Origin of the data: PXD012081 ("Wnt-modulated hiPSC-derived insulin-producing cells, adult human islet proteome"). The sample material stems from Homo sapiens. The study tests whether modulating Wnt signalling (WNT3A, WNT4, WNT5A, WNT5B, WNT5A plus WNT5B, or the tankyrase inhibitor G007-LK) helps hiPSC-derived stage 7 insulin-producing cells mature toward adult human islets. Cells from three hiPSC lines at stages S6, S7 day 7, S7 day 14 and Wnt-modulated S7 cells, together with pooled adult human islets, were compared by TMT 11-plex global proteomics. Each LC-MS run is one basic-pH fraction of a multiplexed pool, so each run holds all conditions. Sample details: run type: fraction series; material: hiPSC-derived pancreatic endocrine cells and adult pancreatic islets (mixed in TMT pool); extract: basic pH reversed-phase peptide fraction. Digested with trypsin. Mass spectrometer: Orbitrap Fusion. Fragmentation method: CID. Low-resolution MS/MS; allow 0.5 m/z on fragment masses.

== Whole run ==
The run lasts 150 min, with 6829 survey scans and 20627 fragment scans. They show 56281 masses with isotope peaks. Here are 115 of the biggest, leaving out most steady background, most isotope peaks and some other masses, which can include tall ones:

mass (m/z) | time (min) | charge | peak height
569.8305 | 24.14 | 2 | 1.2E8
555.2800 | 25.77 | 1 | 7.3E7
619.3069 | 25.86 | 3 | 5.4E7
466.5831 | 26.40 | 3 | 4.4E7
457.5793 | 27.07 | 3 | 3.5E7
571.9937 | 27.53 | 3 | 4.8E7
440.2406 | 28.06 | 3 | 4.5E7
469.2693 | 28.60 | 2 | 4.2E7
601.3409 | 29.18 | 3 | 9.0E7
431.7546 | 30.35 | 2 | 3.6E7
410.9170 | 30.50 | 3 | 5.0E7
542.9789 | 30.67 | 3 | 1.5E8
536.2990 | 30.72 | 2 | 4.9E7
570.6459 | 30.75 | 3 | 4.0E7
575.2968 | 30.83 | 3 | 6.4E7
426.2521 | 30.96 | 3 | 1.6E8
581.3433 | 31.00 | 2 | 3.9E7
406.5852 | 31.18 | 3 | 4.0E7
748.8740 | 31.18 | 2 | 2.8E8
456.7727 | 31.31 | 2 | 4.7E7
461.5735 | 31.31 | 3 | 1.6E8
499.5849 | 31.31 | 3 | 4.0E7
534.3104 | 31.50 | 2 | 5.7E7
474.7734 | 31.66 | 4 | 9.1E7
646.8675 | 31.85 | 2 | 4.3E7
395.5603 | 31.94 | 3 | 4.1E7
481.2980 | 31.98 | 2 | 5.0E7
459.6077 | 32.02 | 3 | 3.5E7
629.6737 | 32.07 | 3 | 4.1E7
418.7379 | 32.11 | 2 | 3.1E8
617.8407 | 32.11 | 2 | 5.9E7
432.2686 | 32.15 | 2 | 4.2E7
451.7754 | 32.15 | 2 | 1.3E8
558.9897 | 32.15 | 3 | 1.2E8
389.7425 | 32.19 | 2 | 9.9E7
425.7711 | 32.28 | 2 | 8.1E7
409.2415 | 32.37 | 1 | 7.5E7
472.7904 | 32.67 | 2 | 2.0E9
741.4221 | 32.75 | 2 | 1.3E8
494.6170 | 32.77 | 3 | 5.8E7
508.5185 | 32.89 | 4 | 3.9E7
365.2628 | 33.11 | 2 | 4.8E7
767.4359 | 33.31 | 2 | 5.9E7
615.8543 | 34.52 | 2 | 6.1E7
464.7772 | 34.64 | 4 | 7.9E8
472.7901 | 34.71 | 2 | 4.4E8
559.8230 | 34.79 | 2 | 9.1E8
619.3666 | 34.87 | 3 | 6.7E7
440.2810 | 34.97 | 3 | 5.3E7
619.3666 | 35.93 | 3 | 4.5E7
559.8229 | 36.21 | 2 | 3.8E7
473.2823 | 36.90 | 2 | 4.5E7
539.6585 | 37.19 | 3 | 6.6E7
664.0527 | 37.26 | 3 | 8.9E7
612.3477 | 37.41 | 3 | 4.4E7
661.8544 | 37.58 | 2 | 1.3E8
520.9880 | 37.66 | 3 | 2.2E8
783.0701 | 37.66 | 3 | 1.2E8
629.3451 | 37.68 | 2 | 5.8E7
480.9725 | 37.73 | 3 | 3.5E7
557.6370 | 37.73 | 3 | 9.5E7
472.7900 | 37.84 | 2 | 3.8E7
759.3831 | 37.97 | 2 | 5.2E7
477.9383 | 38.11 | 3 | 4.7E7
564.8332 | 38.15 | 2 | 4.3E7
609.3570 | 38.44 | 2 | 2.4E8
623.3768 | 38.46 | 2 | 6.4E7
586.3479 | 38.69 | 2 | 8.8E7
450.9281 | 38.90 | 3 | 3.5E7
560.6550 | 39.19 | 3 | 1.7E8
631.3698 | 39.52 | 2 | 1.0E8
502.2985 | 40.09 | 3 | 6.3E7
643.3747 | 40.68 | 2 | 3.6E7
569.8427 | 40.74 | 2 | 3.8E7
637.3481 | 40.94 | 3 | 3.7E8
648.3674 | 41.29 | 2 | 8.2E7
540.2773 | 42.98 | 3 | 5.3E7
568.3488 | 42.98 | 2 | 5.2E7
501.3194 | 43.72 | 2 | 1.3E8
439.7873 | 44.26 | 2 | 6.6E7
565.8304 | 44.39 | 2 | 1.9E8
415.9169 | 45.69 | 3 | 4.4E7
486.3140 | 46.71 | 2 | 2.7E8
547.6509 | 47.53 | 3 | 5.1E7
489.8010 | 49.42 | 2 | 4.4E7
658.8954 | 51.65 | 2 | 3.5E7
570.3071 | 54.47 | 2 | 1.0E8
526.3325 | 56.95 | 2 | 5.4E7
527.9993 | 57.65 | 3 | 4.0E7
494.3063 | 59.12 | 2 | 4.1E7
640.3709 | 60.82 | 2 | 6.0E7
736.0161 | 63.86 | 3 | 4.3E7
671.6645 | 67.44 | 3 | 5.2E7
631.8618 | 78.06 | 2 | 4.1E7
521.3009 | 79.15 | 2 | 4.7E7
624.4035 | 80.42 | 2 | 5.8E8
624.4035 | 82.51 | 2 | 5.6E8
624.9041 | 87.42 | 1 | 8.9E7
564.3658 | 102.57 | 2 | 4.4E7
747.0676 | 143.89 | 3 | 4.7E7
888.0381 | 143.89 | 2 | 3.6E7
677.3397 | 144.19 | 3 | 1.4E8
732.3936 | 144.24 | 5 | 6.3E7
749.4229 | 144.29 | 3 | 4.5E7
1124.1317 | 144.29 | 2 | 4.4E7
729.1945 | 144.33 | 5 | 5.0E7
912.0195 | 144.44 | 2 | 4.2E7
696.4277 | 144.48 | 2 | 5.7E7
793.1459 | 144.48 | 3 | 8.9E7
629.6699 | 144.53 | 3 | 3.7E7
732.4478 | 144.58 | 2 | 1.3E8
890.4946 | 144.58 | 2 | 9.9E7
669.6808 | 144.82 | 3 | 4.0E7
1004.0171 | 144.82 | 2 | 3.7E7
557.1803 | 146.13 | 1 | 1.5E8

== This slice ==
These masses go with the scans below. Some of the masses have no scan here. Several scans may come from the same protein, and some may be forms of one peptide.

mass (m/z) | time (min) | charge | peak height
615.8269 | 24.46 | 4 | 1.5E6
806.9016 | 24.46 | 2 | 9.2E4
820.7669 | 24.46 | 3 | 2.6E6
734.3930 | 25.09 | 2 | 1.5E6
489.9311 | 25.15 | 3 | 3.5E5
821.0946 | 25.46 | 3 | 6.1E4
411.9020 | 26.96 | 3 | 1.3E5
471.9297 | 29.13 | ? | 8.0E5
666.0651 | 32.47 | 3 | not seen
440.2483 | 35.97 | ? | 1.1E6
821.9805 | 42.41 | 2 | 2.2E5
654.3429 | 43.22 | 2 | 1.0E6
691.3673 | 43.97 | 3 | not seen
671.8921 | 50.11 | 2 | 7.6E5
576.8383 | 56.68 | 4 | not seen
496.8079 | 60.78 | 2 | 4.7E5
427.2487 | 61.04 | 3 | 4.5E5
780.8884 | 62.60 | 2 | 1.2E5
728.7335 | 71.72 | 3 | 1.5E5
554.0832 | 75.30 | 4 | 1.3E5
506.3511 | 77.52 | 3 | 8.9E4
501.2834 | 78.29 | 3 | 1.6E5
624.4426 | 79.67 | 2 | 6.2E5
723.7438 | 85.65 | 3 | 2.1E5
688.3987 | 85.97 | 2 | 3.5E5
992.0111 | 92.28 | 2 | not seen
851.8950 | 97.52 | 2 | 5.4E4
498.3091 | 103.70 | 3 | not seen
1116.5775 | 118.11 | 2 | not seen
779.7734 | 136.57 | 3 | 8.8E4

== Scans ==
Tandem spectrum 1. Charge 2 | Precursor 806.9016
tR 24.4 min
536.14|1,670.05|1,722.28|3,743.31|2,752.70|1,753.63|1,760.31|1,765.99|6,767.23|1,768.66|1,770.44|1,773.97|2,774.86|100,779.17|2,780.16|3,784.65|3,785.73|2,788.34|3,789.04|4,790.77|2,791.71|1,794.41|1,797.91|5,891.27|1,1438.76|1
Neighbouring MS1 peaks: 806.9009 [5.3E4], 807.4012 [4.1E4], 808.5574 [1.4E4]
Interpretation: (+229.16)-NGYGTPM(+15.99)TSNAVR
Estimated confidence: high, 90%
Assigned peaks: 797.91: parent-H2O++ | 722.28: b5

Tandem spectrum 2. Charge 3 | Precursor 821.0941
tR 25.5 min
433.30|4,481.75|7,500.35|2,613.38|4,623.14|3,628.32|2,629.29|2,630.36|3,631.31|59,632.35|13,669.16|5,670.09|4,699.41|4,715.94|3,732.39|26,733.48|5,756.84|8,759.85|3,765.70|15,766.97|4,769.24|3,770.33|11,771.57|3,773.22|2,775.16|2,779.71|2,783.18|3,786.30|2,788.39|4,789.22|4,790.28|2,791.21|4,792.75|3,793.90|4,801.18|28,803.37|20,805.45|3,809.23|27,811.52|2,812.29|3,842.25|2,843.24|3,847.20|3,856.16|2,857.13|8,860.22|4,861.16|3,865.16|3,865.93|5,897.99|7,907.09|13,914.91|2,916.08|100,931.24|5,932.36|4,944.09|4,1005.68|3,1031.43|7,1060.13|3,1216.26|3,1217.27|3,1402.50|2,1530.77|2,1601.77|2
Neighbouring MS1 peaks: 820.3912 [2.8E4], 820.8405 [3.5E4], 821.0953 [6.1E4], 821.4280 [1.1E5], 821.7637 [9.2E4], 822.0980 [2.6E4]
Interpretation: (+229.16)-AAQQAASSSGQ(+0.98)GQQAQTPTGK(+229.16)
Estimated confidence: very low, 35%
Also possible: (+229.16)-AAQQAASSSGQGQQ(+0.98)AQTPTGK(+229.16) [very low, 30%]; (+229.16)-AAQQAASSSGQGQ(+0.98)QAQTPTGK(+229.16) [very low, 30%]
Assigned peaks (top candidate): 916.08: b17++ | 631.31: y4 | 801.18: b15++ | 732.39: y5 | 803.37: y14++ | 765.70: b14++ | 632.35: y4 M+1 | 907.09: b17-H2O++ | 770.33: b6 | 1031.43: b9 | 733.48: y5 M+1 | 433.30: y2 | 699.41: b5 | 613.38: y4-H2O | 715.94: y12++ | 1530.77: b14 | 500.35: b3 | 1601.77: b15 | 628.32: b4 | 1402.50: b13

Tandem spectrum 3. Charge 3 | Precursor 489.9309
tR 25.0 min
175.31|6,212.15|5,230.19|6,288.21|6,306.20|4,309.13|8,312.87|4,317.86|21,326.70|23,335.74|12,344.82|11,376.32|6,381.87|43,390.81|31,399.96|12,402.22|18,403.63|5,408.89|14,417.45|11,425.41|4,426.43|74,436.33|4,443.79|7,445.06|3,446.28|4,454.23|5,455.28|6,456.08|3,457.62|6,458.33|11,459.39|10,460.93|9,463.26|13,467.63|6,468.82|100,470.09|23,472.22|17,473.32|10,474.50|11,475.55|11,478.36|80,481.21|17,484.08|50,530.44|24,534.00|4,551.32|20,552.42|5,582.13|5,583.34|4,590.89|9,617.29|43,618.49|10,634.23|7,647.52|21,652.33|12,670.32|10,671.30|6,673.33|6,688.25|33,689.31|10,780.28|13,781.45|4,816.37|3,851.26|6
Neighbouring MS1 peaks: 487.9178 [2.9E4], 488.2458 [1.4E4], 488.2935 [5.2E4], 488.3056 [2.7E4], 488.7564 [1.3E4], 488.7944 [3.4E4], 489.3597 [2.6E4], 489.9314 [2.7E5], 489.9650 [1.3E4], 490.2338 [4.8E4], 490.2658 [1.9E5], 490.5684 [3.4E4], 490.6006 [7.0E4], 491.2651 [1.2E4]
Interpretation: (+229.16)-TGYTQASQNIR
Estimated confidence: very high, 99%
Assigned peaks: 426.43: b6++ | 484.08: parent-H2O+++ | 617.29: y5 | 381.87: b5-H2O++ | 688.25: y6 | 390.81: b5++ | 647.52: b10++ | 551.32: b3 | 402.22: y3 | 408.89: y7++ | 780.28: b5 | 335.74: y6-H2O++ | 652.33: b4 | 344.82: y6++ | 618.49: y5 M+1 | 670.32: y6-H2O | 689.31: y6 M+1 | 460.93: b7-H2O++ | 590.89: b9++ | 309.13: y5++ | 634.23: b4-H2O | 288.21: y2 | 552.42: b3 M+1 | 781.45: b5 M+1 | 816.37: y7

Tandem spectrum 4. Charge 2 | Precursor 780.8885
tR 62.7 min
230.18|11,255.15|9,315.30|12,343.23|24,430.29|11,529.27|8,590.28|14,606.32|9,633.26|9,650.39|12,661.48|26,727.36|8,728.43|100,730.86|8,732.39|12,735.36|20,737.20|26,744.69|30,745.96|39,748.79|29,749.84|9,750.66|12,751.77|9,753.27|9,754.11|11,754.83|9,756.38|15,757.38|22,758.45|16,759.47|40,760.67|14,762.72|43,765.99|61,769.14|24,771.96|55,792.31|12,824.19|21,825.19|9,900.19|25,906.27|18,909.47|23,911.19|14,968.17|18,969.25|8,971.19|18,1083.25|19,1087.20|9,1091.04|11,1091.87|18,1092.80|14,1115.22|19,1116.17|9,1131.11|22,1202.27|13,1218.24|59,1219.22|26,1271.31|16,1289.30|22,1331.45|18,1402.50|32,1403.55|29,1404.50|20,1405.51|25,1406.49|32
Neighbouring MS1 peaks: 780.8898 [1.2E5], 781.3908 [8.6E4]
Interpretation: (+229.16)-LSC(+57.02)AYSGFSSPR
Estimated confidence: very high, 99%
Assigned peaks: 1218.24: y11 | 771.96: parent-H2O++ | 737.20: y7 | 1219.22: y11 M+1 | 900.19: y8 | 343.23: b1 | 1131.11: y10 | 1289.30: b10 | 824.19: b5 | 1115.22: b8 | 968.17: b7 | 971.19: y9 | 1271.31: b10-H2O | 911.19: b6 | 590.28: b3 | 1202.27: b9 | 430.29: b2 | 825.19: b5 M+1 | 1116.17: b8 M+1 | 969.25: b7 M+1

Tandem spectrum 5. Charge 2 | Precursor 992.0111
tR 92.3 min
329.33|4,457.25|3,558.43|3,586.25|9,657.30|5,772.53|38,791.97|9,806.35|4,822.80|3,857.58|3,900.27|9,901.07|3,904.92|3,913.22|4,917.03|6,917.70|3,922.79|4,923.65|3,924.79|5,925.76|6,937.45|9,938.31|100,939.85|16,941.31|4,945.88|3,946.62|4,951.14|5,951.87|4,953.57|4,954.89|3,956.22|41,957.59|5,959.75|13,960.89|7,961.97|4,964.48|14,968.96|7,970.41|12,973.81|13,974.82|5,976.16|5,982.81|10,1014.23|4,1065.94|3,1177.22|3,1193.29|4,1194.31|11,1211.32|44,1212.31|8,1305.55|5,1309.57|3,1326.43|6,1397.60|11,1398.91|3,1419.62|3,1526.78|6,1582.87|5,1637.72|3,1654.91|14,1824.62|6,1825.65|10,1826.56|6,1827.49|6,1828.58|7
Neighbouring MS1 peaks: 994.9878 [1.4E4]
Interpretation: (+229.16)-VGAEADQNYQNYILR
Estimated confidence: very high, 99%
Assigned peaks: 1211.32: y9 | 772.53: b6 | 1654.91: y14 | 1397.60: y11 | 982.81: parent-H2O++ | 586.25: b4 | 900.27: b7 | 1212.31: y9 M+1 | 1326.43: y10 | 1526.78: y12 | 1305.55: b10 | 657.30: b5 | 329.33: b1 | 1014.23: b8 | 806.35: y6 | 457.25: b3 | 1419.62: b11 | 558.43: a4 | 1309.57: y10-NH3 | 1637.72: y14-NH3

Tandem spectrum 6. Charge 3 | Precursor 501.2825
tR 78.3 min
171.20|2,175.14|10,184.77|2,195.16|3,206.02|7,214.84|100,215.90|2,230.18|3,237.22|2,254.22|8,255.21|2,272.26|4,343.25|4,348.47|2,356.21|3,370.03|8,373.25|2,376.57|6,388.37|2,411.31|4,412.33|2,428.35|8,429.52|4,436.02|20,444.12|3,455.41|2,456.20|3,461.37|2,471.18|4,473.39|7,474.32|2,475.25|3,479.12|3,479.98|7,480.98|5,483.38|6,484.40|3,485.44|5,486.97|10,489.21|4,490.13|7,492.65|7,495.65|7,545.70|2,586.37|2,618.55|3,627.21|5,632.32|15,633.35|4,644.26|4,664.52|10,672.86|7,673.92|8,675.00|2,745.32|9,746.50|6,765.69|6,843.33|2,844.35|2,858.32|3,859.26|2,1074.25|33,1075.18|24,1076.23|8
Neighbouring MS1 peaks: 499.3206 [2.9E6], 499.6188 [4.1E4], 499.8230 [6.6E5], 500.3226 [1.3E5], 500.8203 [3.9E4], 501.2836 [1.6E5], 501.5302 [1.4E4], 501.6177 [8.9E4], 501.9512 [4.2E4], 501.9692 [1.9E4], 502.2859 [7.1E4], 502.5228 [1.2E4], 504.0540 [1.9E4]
Interpretation: (+229.16)-LC(+57.02)ELLTDPRR
Estimated confidence: very high, 99%
Assigned peaks: 214.84: y3++ | 1074.25: b7 | 1075.18: b7 M+1 | 436.02: y7++ | 632.32: b3 | 175.14: y1 | 664.52: b9++ | 745.32: b4 | 428.35: y3 | 644.26: y5 | 633.35: b3 M+1 | 343.25: b1 | 475.25: a2

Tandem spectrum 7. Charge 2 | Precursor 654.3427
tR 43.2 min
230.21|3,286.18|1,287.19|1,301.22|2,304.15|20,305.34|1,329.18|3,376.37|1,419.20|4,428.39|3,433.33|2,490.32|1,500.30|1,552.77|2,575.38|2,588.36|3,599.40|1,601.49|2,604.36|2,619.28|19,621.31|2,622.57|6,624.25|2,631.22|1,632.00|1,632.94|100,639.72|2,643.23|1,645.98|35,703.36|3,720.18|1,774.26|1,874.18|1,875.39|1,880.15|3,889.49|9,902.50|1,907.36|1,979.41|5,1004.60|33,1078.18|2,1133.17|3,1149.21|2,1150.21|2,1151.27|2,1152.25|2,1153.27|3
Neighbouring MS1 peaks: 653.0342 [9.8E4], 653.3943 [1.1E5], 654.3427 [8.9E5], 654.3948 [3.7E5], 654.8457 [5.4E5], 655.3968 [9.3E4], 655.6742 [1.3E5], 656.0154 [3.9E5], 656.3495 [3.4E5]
Interpretation: (+229.16)-VVFQADDER
Estimated confidence: very high, 99%
Assigned peaks: 1004.60: b7 | 304.15: y2 | 889.49: b6 | 979.41: y8 | 419.20: y3 | 428.39: b2 | 329.18: b1 | 703.36: b4 | 575.38: b3

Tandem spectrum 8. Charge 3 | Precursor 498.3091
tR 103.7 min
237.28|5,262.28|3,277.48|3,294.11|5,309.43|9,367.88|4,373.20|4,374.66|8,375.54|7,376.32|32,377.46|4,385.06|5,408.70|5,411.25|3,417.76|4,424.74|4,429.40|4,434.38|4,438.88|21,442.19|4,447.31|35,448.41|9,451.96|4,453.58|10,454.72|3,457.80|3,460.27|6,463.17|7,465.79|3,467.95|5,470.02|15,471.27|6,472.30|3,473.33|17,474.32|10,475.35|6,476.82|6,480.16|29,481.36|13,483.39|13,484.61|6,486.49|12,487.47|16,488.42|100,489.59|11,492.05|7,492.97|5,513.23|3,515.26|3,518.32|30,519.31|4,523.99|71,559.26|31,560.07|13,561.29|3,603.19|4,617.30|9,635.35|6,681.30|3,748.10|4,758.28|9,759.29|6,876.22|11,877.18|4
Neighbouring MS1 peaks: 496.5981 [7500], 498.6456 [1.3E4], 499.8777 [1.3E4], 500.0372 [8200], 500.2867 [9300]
Interpretation: (+229.16)-EYIIQVAAK(+229.16)
Estimated confidence: very high, 99%
Assigned peaks: 488.42: b6++ | 523.99: b7++ | 447.31: y2 | 376.32: y1 | 559.26: b8++ | 518.32: y3 | 438.88: b5++ | 486.49: y7++ | 309.43: y4++ | 448.41: y2 M+1 | 617.30: y4 or b3-H2O | 635.35: b3 | 519.31: y3 M+1 | 377.46: y1 M+1

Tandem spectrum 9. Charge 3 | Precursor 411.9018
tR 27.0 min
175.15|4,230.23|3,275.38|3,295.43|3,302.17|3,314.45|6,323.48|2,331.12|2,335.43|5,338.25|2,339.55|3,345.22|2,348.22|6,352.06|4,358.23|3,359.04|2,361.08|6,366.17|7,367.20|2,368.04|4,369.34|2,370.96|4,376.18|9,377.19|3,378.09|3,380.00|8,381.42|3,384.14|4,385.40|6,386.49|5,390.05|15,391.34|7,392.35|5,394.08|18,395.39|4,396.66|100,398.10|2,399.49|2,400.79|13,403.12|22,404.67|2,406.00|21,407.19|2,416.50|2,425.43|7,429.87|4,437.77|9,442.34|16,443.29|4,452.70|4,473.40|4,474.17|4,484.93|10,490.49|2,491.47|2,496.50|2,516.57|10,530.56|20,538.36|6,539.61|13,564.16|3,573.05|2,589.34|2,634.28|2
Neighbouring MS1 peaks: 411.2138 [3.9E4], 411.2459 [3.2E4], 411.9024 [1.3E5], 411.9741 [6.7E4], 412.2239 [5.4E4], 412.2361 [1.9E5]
Interpretation: (+229.16)-YRGADGPLR
Estimated confidence: high, 95%
Assigned peaks: 396.66: b5++ | 406.00: parent-H2O+++ | 530.56: b8++ | 442.34: y4 | 385.40: y3 | 175.15: y1 | 443.29: y4 M+1

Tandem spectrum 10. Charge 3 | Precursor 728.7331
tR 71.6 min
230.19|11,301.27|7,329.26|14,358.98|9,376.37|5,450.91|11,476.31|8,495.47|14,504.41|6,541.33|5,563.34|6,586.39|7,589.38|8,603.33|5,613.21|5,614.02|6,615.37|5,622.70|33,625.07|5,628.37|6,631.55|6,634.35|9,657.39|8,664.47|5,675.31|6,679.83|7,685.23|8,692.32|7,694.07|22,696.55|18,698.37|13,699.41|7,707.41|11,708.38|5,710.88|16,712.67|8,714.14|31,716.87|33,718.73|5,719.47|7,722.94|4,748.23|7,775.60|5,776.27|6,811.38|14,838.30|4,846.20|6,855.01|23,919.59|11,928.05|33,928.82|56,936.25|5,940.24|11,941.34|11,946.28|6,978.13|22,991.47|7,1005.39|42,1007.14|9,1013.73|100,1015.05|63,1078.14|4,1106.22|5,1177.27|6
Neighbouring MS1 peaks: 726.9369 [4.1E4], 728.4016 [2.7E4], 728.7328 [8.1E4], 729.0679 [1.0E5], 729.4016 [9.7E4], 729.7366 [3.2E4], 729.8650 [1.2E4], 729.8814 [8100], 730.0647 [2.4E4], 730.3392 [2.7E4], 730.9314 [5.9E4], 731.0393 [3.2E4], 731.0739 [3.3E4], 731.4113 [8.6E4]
Interpretation: (+229.16)-VFSANSTAAC(+57.02)TELAK(+229.16)R
Estimated confidence: very high, 99%
Assigned peaks: 928.82: y15++ | 1005.39: b15++ | 855.01: y14++ | 495.47: b8-H2O++ | 811.38: y13++ | 329.26: b1 | 698.37: y4-H2O | 450.91: y10+++ | 919.59: b7-NH3 or y15-H2O++ | 358.98: y4++ | 634.35: b4 | 476.31: b2 | 589.38: y8++ | 699.41: y4-H2O M+1 | 586.39: y3-NH3 | 301.27: a1 | 563.34: b3 | 504.41: b8++ | 675.31: y10++ | 603.33: y3 | 625.07: y9++ | 722.94: parent-H2O+++

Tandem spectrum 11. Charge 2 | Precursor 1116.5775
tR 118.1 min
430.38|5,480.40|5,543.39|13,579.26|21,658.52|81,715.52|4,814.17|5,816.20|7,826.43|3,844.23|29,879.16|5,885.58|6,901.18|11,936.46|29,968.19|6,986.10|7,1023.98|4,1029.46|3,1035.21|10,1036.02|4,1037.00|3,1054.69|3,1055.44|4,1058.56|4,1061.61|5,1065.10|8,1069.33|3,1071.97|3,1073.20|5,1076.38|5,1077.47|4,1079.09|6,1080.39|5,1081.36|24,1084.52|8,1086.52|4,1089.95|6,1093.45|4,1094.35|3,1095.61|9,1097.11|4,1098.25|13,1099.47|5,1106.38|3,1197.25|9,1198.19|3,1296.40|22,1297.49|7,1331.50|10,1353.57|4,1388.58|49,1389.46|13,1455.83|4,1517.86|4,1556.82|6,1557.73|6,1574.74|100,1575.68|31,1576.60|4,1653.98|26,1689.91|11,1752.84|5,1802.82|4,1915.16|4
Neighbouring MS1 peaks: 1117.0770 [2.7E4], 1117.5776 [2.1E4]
Interpretation: (+229.16)-SLLDGEGPQAVGGQDVAFSR
Estimated confidence: very high, 99%
Assigned peaks: 1574.74: y16 | 658.52: b4 | 1388.58: y14 | 1575.68: y16 M+1 | 844.23: b6 | 936.46: y9 | 1653.98: b15 | 1296.40: b11 | 579.26: y5 | 543.39: b3 | 1389.46: y14 M+1 | 1689.91: y17 | 901.18: b7 | 1331.50: y13 | 1035.21: y10 | 1297.49: b11 M+1 | 1557.73: y16-NH3 | 1752.84: b16 | 879.16: y8 | 480.40: y4 | 430.38: b2 | 1353.57: b12 | 715.52: b5 | 1802.82: y18 | 1036.02: y10 M+1 | 1106.38: y11 | 826.43: b6-H2O

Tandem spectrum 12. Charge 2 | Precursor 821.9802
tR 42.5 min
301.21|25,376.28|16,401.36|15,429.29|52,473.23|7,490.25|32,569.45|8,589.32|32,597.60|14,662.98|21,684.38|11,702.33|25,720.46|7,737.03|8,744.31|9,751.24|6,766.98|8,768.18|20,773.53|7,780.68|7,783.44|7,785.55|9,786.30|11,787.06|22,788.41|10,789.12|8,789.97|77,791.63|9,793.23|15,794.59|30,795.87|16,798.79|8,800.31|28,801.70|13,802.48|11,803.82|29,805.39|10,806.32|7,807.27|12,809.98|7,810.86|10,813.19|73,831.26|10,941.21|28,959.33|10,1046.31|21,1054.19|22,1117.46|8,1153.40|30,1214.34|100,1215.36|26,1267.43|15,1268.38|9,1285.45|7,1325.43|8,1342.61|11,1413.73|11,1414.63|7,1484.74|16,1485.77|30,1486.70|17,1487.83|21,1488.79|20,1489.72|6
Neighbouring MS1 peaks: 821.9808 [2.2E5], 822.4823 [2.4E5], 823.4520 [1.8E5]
Interpretation: (+229.16)-AQPASQEIVNK(+229.16)
Estimated confidence: very high, 99%
Assigned peaks: 1214.34: y9 | 813.19: parent-H2O++ | 429.29: b2 | 490.25: y2 | 589.32: y3 | 1153.40: b9 | 941.21: b7 | 1215.36: y9 M+1 | 702.33: y4 | 301.21: b1 | 1046.31: y7 | 376.28: y1 | 1267.43: b10 | 1342.61: y10 | 684.38: b5 or y4-H2O | 831.26: y5 | 959.33: y6 | 1268.38: b10 M+1 | 1117.46: y8 | 473.23: y2-NH3

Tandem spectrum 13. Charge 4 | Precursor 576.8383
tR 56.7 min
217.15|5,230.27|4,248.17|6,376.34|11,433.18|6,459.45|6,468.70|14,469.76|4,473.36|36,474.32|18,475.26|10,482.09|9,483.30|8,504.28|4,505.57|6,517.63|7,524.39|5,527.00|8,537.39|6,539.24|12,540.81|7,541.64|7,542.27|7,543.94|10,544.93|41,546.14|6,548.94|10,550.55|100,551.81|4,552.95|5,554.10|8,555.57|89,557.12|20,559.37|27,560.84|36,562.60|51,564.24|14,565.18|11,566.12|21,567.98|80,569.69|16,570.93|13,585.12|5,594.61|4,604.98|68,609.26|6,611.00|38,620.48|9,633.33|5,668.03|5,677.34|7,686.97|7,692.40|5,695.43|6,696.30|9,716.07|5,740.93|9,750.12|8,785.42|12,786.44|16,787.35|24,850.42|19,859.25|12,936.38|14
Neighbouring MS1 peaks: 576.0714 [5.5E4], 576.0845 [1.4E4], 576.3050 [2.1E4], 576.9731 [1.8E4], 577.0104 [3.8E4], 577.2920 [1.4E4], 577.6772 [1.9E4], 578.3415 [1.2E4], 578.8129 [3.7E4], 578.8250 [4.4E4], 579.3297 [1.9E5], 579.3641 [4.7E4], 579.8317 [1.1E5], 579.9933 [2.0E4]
Interpretation: unidentified

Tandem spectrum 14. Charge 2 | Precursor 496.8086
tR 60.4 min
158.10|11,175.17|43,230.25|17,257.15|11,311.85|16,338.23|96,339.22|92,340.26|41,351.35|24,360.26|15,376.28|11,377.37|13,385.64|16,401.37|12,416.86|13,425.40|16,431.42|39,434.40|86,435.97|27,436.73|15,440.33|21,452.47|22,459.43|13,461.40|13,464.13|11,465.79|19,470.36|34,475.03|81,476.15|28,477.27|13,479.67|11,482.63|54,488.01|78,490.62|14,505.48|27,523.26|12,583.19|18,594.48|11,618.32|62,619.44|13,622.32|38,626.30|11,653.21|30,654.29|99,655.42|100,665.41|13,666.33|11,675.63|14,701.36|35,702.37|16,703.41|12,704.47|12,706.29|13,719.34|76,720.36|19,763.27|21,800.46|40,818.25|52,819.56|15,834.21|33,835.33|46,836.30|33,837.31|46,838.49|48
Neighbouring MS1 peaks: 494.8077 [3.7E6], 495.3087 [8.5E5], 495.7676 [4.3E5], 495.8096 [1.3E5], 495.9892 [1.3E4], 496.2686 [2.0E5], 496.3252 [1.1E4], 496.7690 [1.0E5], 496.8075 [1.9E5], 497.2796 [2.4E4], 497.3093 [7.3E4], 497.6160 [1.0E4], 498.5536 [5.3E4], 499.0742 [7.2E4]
Interpretation: (+229.16)-GFAITVR
Estimated confidence: very high, 99%
Assigned peaks: 434.40: b2 | 488.01: parent-H2O++ | 719.34: b5 | 618.32: b4 | 818.25: b6 | 175.17: y1 | 800.46: b6-H2O | 701.36: b5-H2O | 720.36: b5 M+1 | 702.37: b5-H2O M+1 | 706.29: y6 | 619.44: b4 M+1 | 158.10: y1-NH3 | 257.15: y2-NH3

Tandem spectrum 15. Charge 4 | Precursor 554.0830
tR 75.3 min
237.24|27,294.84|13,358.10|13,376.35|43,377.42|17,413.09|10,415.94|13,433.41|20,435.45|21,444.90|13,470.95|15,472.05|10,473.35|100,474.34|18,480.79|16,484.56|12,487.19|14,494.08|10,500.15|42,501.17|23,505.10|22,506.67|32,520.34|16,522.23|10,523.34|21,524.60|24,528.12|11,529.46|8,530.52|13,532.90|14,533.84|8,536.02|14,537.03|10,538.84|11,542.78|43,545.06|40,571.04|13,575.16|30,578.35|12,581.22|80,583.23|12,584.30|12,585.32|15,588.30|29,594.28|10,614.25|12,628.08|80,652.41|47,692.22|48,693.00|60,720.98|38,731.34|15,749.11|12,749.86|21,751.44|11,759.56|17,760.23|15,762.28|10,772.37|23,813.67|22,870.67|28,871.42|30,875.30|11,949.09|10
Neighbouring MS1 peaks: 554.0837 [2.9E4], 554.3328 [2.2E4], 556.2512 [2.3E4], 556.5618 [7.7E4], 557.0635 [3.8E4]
Interpretation: (+229.16)-K(+229.16)PALVSTVEGGQDPK(+229.16)
Estimated confidence: very high, 99%
Assigned peaks: 473.35: y2 | 628.08: b8++ | 692.22: b9++ | 376.35: y1 | 720.98: b10++ | 588.30: y3 | 813.67: b12++ | 474.34: y2 M+1 | 415.94: y6++ | 578.35: b7++ | 484.56: b5++ | 528.12: b6++

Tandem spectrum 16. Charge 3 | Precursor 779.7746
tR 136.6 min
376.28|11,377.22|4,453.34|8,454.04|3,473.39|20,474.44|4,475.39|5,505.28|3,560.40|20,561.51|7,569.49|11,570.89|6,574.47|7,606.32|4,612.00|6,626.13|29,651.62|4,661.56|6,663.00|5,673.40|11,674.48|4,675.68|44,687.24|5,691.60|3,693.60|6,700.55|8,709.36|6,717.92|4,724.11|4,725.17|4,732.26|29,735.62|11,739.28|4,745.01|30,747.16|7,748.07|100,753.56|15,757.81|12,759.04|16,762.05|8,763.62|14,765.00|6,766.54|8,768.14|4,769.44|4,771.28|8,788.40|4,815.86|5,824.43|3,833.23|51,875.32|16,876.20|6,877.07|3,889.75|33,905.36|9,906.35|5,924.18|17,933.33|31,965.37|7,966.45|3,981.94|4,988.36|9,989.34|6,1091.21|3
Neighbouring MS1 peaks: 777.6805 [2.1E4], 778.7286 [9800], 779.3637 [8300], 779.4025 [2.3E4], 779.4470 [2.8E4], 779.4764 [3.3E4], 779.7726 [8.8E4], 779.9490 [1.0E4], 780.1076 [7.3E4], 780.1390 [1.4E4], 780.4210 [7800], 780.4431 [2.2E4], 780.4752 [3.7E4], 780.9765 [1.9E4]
Interpretation: (+229.16)-IVEQGHEDLVLSDISPK(+229.16)
Estimated confidence: very high, 99%
Assigned peaks: 833.23: b13++ | 675.68: b10++ | 889.75: b14++ | 933.33: b15++ | 626.13: b9++ | 732.26: b11++ | 473.39: y2 | 560.40: y3 | 924.18: b15-H2O++ | 569.49: b8++ | 673.40: y4 | 376.28: y1 | 988.36: y7 | 766.54: b12-H2O++ | 561.51: y3 M+1 | 989.34: y7 M+1 | 474.44: y2 M+1 | 674.48: y4 M+1 | 788.40: y5

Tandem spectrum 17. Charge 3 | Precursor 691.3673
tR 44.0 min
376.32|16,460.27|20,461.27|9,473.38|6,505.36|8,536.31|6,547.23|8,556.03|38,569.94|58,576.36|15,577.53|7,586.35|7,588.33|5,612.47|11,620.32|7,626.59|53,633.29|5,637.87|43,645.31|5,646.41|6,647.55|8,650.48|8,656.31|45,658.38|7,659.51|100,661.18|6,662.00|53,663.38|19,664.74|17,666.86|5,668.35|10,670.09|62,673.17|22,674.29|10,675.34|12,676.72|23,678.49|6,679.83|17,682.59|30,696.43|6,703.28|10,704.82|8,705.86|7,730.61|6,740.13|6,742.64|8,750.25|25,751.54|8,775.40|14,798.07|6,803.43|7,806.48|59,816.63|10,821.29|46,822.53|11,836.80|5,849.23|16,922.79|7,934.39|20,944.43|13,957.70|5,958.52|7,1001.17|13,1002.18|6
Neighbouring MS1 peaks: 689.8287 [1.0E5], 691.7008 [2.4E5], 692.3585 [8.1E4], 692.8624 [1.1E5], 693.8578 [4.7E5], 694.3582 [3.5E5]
Interpretation: (+229.16)-C(+57.02)SPEIQGHLASSAEK(+229.16)
Estimated confidence: very high, 99%
Assigned peaks: 569.94: b8++ | 626.59: b9++ | 662.00: b10++ | 821.29: y6 | 750.25: y5 | 934.39: y7 | 663.38: y4 | 376.32: y1 | 849.23: b14++ | 576.36: y3 | 775.40: b13-H2O++ | 944.43: b6 | 703.28: b4 | 505.36: y2 | 803.43: y6-H2O | 577.53: y3 M+1 | 536.31: y8++ | 645.31: y4-H2O

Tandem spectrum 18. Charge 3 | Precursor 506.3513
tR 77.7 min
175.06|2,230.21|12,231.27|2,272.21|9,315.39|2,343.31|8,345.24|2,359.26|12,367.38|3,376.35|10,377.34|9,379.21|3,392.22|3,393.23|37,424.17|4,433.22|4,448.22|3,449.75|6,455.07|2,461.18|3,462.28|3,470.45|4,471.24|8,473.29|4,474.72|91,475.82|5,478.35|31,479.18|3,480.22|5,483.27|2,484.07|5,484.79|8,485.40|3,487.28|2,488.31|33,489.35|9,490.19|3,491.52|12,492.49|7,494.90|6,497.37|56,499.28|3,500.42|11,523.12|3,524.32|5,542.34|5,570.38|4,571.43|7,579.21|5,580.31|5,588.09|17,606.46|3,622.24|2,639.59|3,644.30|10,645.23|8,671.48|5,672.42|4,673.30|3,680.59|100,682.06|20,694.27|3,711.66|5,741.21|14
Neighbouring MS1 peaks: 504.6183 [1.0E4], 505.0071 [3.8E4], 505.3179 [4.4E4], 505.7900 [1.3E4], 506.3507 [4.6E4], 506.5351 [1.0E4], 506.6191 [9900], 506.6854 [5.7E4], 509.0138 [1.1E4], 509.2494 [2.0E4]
Interpretation: (+229.16)-LQVTLK(+229.16)K(+229.16)
Estimated confidence: moderate, 80%
Also possible: (+229.16)-LQVTIK(+229.16)K(+229.16) [very low, 15%]
Assigned peaks (top candidate): 474.72: y4++ | 393.23: b5++ | 588.09: y6++ | 359.26: y1-NH3 | 500.42: parent-H2O+++ | 376.35: y1 | 343.31: b1 | 671.48: b4 | 570.38: b3

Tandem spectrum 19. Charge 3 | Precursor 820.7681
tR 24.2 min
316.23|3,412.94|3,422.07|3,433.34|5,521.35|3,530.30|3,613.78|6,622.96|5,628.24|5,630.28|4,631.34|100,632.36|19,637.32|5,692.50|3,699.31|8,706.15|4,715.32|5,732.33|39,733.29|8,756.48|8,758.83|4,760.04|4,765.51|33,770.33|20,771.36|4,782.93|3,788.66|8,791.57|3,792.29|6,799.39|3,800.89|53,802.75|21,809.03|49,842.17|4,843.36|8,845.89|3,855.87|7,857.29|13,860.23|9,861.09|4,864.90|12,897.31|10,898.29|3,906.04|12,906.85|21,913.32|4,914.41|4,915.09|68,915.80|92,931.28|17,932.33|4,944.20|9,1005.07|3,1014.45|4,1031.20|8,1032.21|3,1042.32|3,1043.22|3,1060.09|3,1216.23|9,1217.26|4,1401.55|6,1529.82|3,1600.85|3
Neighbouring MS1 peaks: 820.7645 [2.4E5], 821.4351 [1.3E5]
Interpretation: (+229.16)-AAQQAASSSGQGQQAQTPTGK(+229.16)
Estimated confidence: very high, 99%
Assigned peaks: 631.34: y4 | 915.80: b17++ | 800.89: b15++ | 732.33: y5 | 765.51: b14++ | 906.85: b17-H2O++ or b17-NH3++ | 802.75: y14++ | 770.33: b6 | 632.36: y4 M+1 | 931.28: y7 | 857.29: b7 | 864.90: b16++ | 860.23: y6 | 1216.23: b11 | 944.20: b8 | 1031.20: b9 | 843.36: y6-NH3 | 733.29: y5 M+1 | 699.31: b5 | 855.87: b16-H2O++ | 1401.55: b13 | 637.32: b12++ | 622.96: y10++ | 861.09: y6 M+1 | 758.83: y13++ | 914.41: y7-NH3 | 1217.26: b11 M+1 | 932.33: y7 M+1 | 913.32: y7-H2O | 771.36: b6 M+1 | 530.30: y8++ | 845.89: y15++ | 316.23: y4++ | 1032.21: b9 M+1

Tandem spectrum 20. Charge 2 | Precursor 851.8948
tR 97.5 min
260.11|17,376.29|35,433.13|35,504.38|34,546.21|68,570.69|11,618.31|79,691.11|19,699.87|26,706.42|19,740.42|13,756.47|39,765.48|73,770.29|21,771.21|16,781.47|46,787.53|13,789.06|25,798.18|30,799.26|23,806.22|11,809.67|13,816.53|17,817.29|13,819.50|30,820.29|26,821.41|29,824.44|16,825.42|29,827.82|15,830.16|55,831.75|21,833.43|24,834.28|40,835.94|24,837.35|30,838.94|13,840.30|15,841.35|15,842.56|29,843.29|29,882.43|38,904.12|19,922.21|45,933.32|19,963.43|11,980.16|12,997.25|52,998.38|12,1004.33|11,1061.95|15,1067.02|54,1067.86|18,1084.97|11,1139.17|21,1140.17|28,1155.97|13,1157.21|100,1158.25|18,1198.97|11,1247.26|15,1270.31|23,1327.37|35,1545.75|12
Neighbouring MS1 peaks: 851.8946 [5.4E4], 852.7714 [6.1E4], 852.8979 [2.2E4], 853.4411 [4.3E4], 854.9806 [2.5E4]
Interpretation: (+42.01)-MMQIC(+57.02)DTYNQK(+229.16)
Estimated confidence: very high, 99%
Assigned peaks: 1157.21: y7 | 618.31: y3 | 765.48: y10++ | 546.21: b4 | 997.25: y6 | 781.47: y4 | 922.21: b7 | 882.43: y5 | 376.29: y1 | 1327.37: b10 | 433.13: b3 | 504.38: y2 | 821.41: b6 | 699.87: y9++ | 706.42: b5 | 1158.25: y7 M+1 | 998.38: y6 M+1

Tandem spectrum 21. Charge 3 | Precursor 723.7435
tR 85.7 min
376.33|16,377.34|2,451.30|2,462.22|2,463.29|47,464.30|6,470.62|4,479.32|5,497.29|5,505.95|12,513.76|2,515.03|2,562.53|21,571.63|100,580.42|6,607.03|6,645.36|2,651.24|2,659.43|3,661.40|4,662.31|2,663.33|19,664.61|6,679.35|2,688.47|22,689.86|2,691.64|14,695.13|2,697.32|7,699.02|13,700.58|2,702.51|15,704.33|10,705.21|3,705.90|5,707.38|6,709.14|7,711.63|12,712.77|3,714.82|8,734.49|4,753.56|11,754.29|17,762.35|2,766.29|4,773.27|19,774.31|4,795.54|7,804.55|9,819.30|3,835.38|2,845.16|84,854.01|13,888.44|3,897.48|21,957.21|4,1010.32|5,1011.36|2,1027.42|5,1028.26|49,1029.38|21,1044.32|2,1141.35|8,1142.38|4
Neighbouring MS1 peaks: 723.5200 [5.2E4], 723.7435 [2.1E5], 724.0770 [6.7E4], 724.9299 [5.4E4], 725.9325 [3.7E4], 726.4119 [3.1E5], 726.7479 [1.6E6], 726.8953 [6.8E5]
Interpretation: (+229.16)-TLEEAPSAPPQGVTVSK(+229.16)
Estimated confidence: very high, 99%
Assigned peaks: 571.63: y9++ | 845.16: b15-H2O++ | 1028.26: b8 | 463.29: y2 | 897.48: b16++ | 1029.38: b8 M+1 | 562.53: y3 or y9-H2O++ | 773.27: b5 | 663.33: y4 | 754.29: b13++ | 376.33: y1 | 702.51: b4 | 699.02: y12++ | 854.01: b15++ | 505.95: b8-H2O++ | 704.33: b12++ | 804.55: b14++ | 464.30: y2 M+1 | 607.03: y10++ | 774.31: b5 M+1 | 734.49: y13++ | 377.34: y1 M+1 | 645.36: y4-H2O | 762.35: y5

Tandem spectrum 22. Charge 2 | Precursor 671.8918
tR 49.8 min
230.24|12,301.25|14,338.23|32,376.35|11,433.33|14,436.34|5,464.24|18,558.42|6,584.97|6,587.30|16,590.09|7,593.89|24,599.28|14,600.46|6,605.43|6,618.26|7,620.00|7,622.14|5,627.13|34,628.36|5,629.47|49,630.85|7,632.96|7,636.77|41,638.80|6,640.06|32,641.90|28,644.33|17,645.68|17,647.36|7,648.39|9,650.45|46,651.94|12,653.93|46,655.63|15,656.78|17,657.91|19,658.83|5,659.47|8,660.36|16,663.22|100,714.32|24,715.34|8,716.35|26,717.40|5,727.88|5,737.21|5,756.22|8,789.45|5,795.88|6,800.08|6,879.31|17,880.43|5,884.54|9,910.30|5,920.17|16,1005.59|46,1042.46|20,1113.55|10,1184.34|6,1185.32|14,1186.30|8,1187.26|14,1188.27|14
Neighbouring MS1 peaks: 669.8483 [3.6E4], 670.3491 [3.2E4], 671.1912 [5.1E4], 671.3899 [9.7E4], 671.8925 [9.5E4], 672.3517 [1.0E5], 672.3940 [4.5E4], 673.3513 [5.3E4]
Interpretation: (+229.16)-AYYSPVGK(+229.16)
Estimated confidence: very high, 99%
Assigned peaks: 663.22: parent-H2O++ | 629.47: y4 | 627.13: b3 | 716.35: y5 | 714.32: b4 | 1042.46: y7 | 464.24: b2 | 879.31: y6 | 301.25: b1 | 599.28: a3 | 433.33: y2 | 376.35: y1 | 715.34: b4 M+1 | 880.43: y6 M+1 | 717.40: y5 M+1 | 910.30: b6 | 436.34: a2

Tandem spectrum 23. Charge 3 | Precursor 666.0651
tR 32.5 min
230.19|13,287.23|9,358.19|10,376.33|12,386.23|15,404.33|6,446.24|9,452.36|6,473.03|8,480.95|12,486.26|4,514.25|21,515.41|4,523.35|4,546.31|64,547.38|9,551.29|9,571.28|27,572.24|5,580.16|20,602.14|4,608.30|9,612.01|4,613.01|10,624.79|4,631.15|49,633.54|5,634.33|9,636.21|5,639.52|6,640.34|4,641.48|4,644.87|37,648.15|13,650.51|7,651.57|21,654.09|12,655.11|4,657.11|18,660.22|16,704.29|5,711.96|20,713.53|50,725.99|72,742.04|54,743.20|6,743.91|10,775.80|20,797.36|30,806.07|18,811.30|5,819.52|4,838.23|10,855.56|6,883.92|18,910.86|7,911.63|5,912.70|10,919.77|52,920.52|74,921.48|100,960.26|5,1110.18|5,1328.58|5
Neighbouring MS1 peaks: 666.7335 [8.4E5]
Interpretation: (+229.16)-GVQGPP(+15.99)GPTGK(+229.16)P(+15.99)GK(+229.16)
Estimated confidence: low, 55%
Also possible: (+229.16)-GVQGP(+15.99)PGPTGK(+229.16)P(+15.99)GK(+229.16) [very low, 15%]
Assigned peaks (top candidate): 725.99: b11++ | 546.31: y3 | 742.04: y11++ | 713.53: y10++ | 571.28: b4 | 514.25: b3 | 580.16: y7++ | 806.07: y12++ | 660.22: parent-H2O+++ | 386.23: b2 | 376.33: y1 | 480.95: y5++ | 358.19: a2 or y1-H2O | 287.23: b1 | 608.30: y8++ | 855.56: y13++ | 452.36: y4++ | 572.24: b4 M+1 | 515.41: b3 M+1 | 486.26: a3

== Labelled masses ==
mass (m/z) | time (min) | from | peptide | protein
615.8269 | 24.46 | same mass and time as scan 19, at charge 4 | (+229.16)-AAQQAASSSGQGQQAQTPTGK(+229.16) | CSNK1A1
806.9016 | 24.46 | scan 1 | (+229.16)-NGYGTPM(+15.99)TSNAVR | F11R
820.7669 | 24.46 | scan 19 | (+229.16)-AAQQAASSSGQGQQAQTPTGK(+229.16) | CSNK1A1
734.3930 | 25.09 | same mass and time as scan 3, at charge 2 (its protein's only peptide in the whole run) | (+229.16)-TGYTQASQNIR | PNLIP (rests on one peptide)
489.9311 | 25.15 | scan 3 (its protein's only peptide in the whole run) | (+229.16)-TGYTQASQNIR | PNLIP (rests on one peptide)
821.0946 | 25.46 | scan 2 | (+229.16)-AAQQAASSSGQ(+0.98)GQQAQTPTGK(+229.16) (site uncertain) | CSNK1A1
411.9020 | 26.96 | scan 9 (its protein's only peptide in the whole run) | (+229.16)-YRGADGPLR | CHDH (rests on one peptide)
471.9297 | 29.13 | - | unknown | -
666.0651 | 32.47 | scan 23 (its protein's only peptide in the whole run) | (+229.16)-GVQGPP(+15.99)GPTGK(+229.16)P(+15.99)GK(+229.16) (uncertain) | COL11A1, if the peptide is right (rests on one peptide)
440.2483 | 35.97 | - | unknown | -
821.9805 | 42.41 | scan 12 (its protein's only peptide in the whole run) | (+229.16)-AQPASQEIVNK(+229.16) | ZNF654 (rests on one peptide)
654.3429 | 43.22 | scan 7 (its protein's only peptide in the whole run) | (+229.16)-VVFQADDER | MYO5B (rests on one peptide)
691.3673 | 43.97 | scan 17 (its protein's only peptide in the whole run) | (+229.16)-C(+57.02)SPEIQGHLASSAEK(+229.16) | CHAT (rests on one peptide)
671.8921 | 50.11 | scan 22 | (+229.16)-AYYSPVGK(+229.16) | ADAM17
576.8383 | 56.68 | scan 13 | unknown | -
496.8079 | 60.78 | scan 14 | (+229.16)-GFAITVR | AGPAT4
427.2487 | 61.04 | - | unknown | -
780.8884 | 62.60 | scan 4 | (+229.16)-LSC(+57.02)AYSGFSSPR | F11R
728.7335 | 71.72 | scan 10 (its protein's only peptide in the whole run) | (+229.16)-VFSANSTAAC(+57.02)TELAK(+229.16)R | PRPSAP1 (rests on one peptide)
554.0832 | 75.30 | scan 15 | (+229.16)-K(+229.16)PALVSTVEGGQDPK(+229.16) | PDCD11
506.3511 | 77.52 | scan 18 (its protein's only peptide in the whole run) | (+229.16)-LQVTLK(+229.16)K(+229.16) (I or L uncertain) | VEZT (or a close relative) (rests on one peptide)
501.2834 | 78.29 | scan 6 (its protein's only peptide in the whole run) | (+229.16)-LC(+57.02)ELLTDPRR | PPP4R2 (rests on one peptide)
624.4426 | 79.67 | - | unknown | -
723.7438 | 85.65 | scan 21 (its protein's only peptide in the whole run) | (+229.16)-TLEEAPSAPPQGVTVSK(+229.16) | ROBO1 (rests on one peptide)
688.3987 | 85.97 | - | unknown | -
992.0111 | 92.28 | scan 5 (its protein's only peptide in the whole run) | (+229.16)-VGAEADQNYQNYILR | FHOD3 (rests on one peptide)
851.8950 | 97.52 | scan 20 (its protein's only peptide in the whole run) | (+42.01)-MMQIC(+57.02)DTYNQK(+229.16) | MID1IP1 (rests on one peptide)
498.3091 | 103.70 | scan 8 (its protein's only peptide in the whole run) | (+229.16)-EYIIQVAAK(+229.16) | CNTFR (rests on one peptide)
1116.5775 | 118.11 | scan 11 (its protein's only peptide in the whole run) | (+229.16)-SLLDGEGPQAVGGQDVAFSR | SH3PXD2B (rests on one peptide)
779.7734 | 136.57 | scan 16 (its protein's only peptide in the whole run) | (+229.16)-IVEQGHEDLVLSDISPK(+229.16) | KMT2C (rests on one peptide)

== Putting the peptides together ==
- Scans 1 and 4: 2 peptides of Junctional adhesion molecule A (F11R, Q9Y624). These scans cover residues 48-59 and 216-228 of its 299 residues.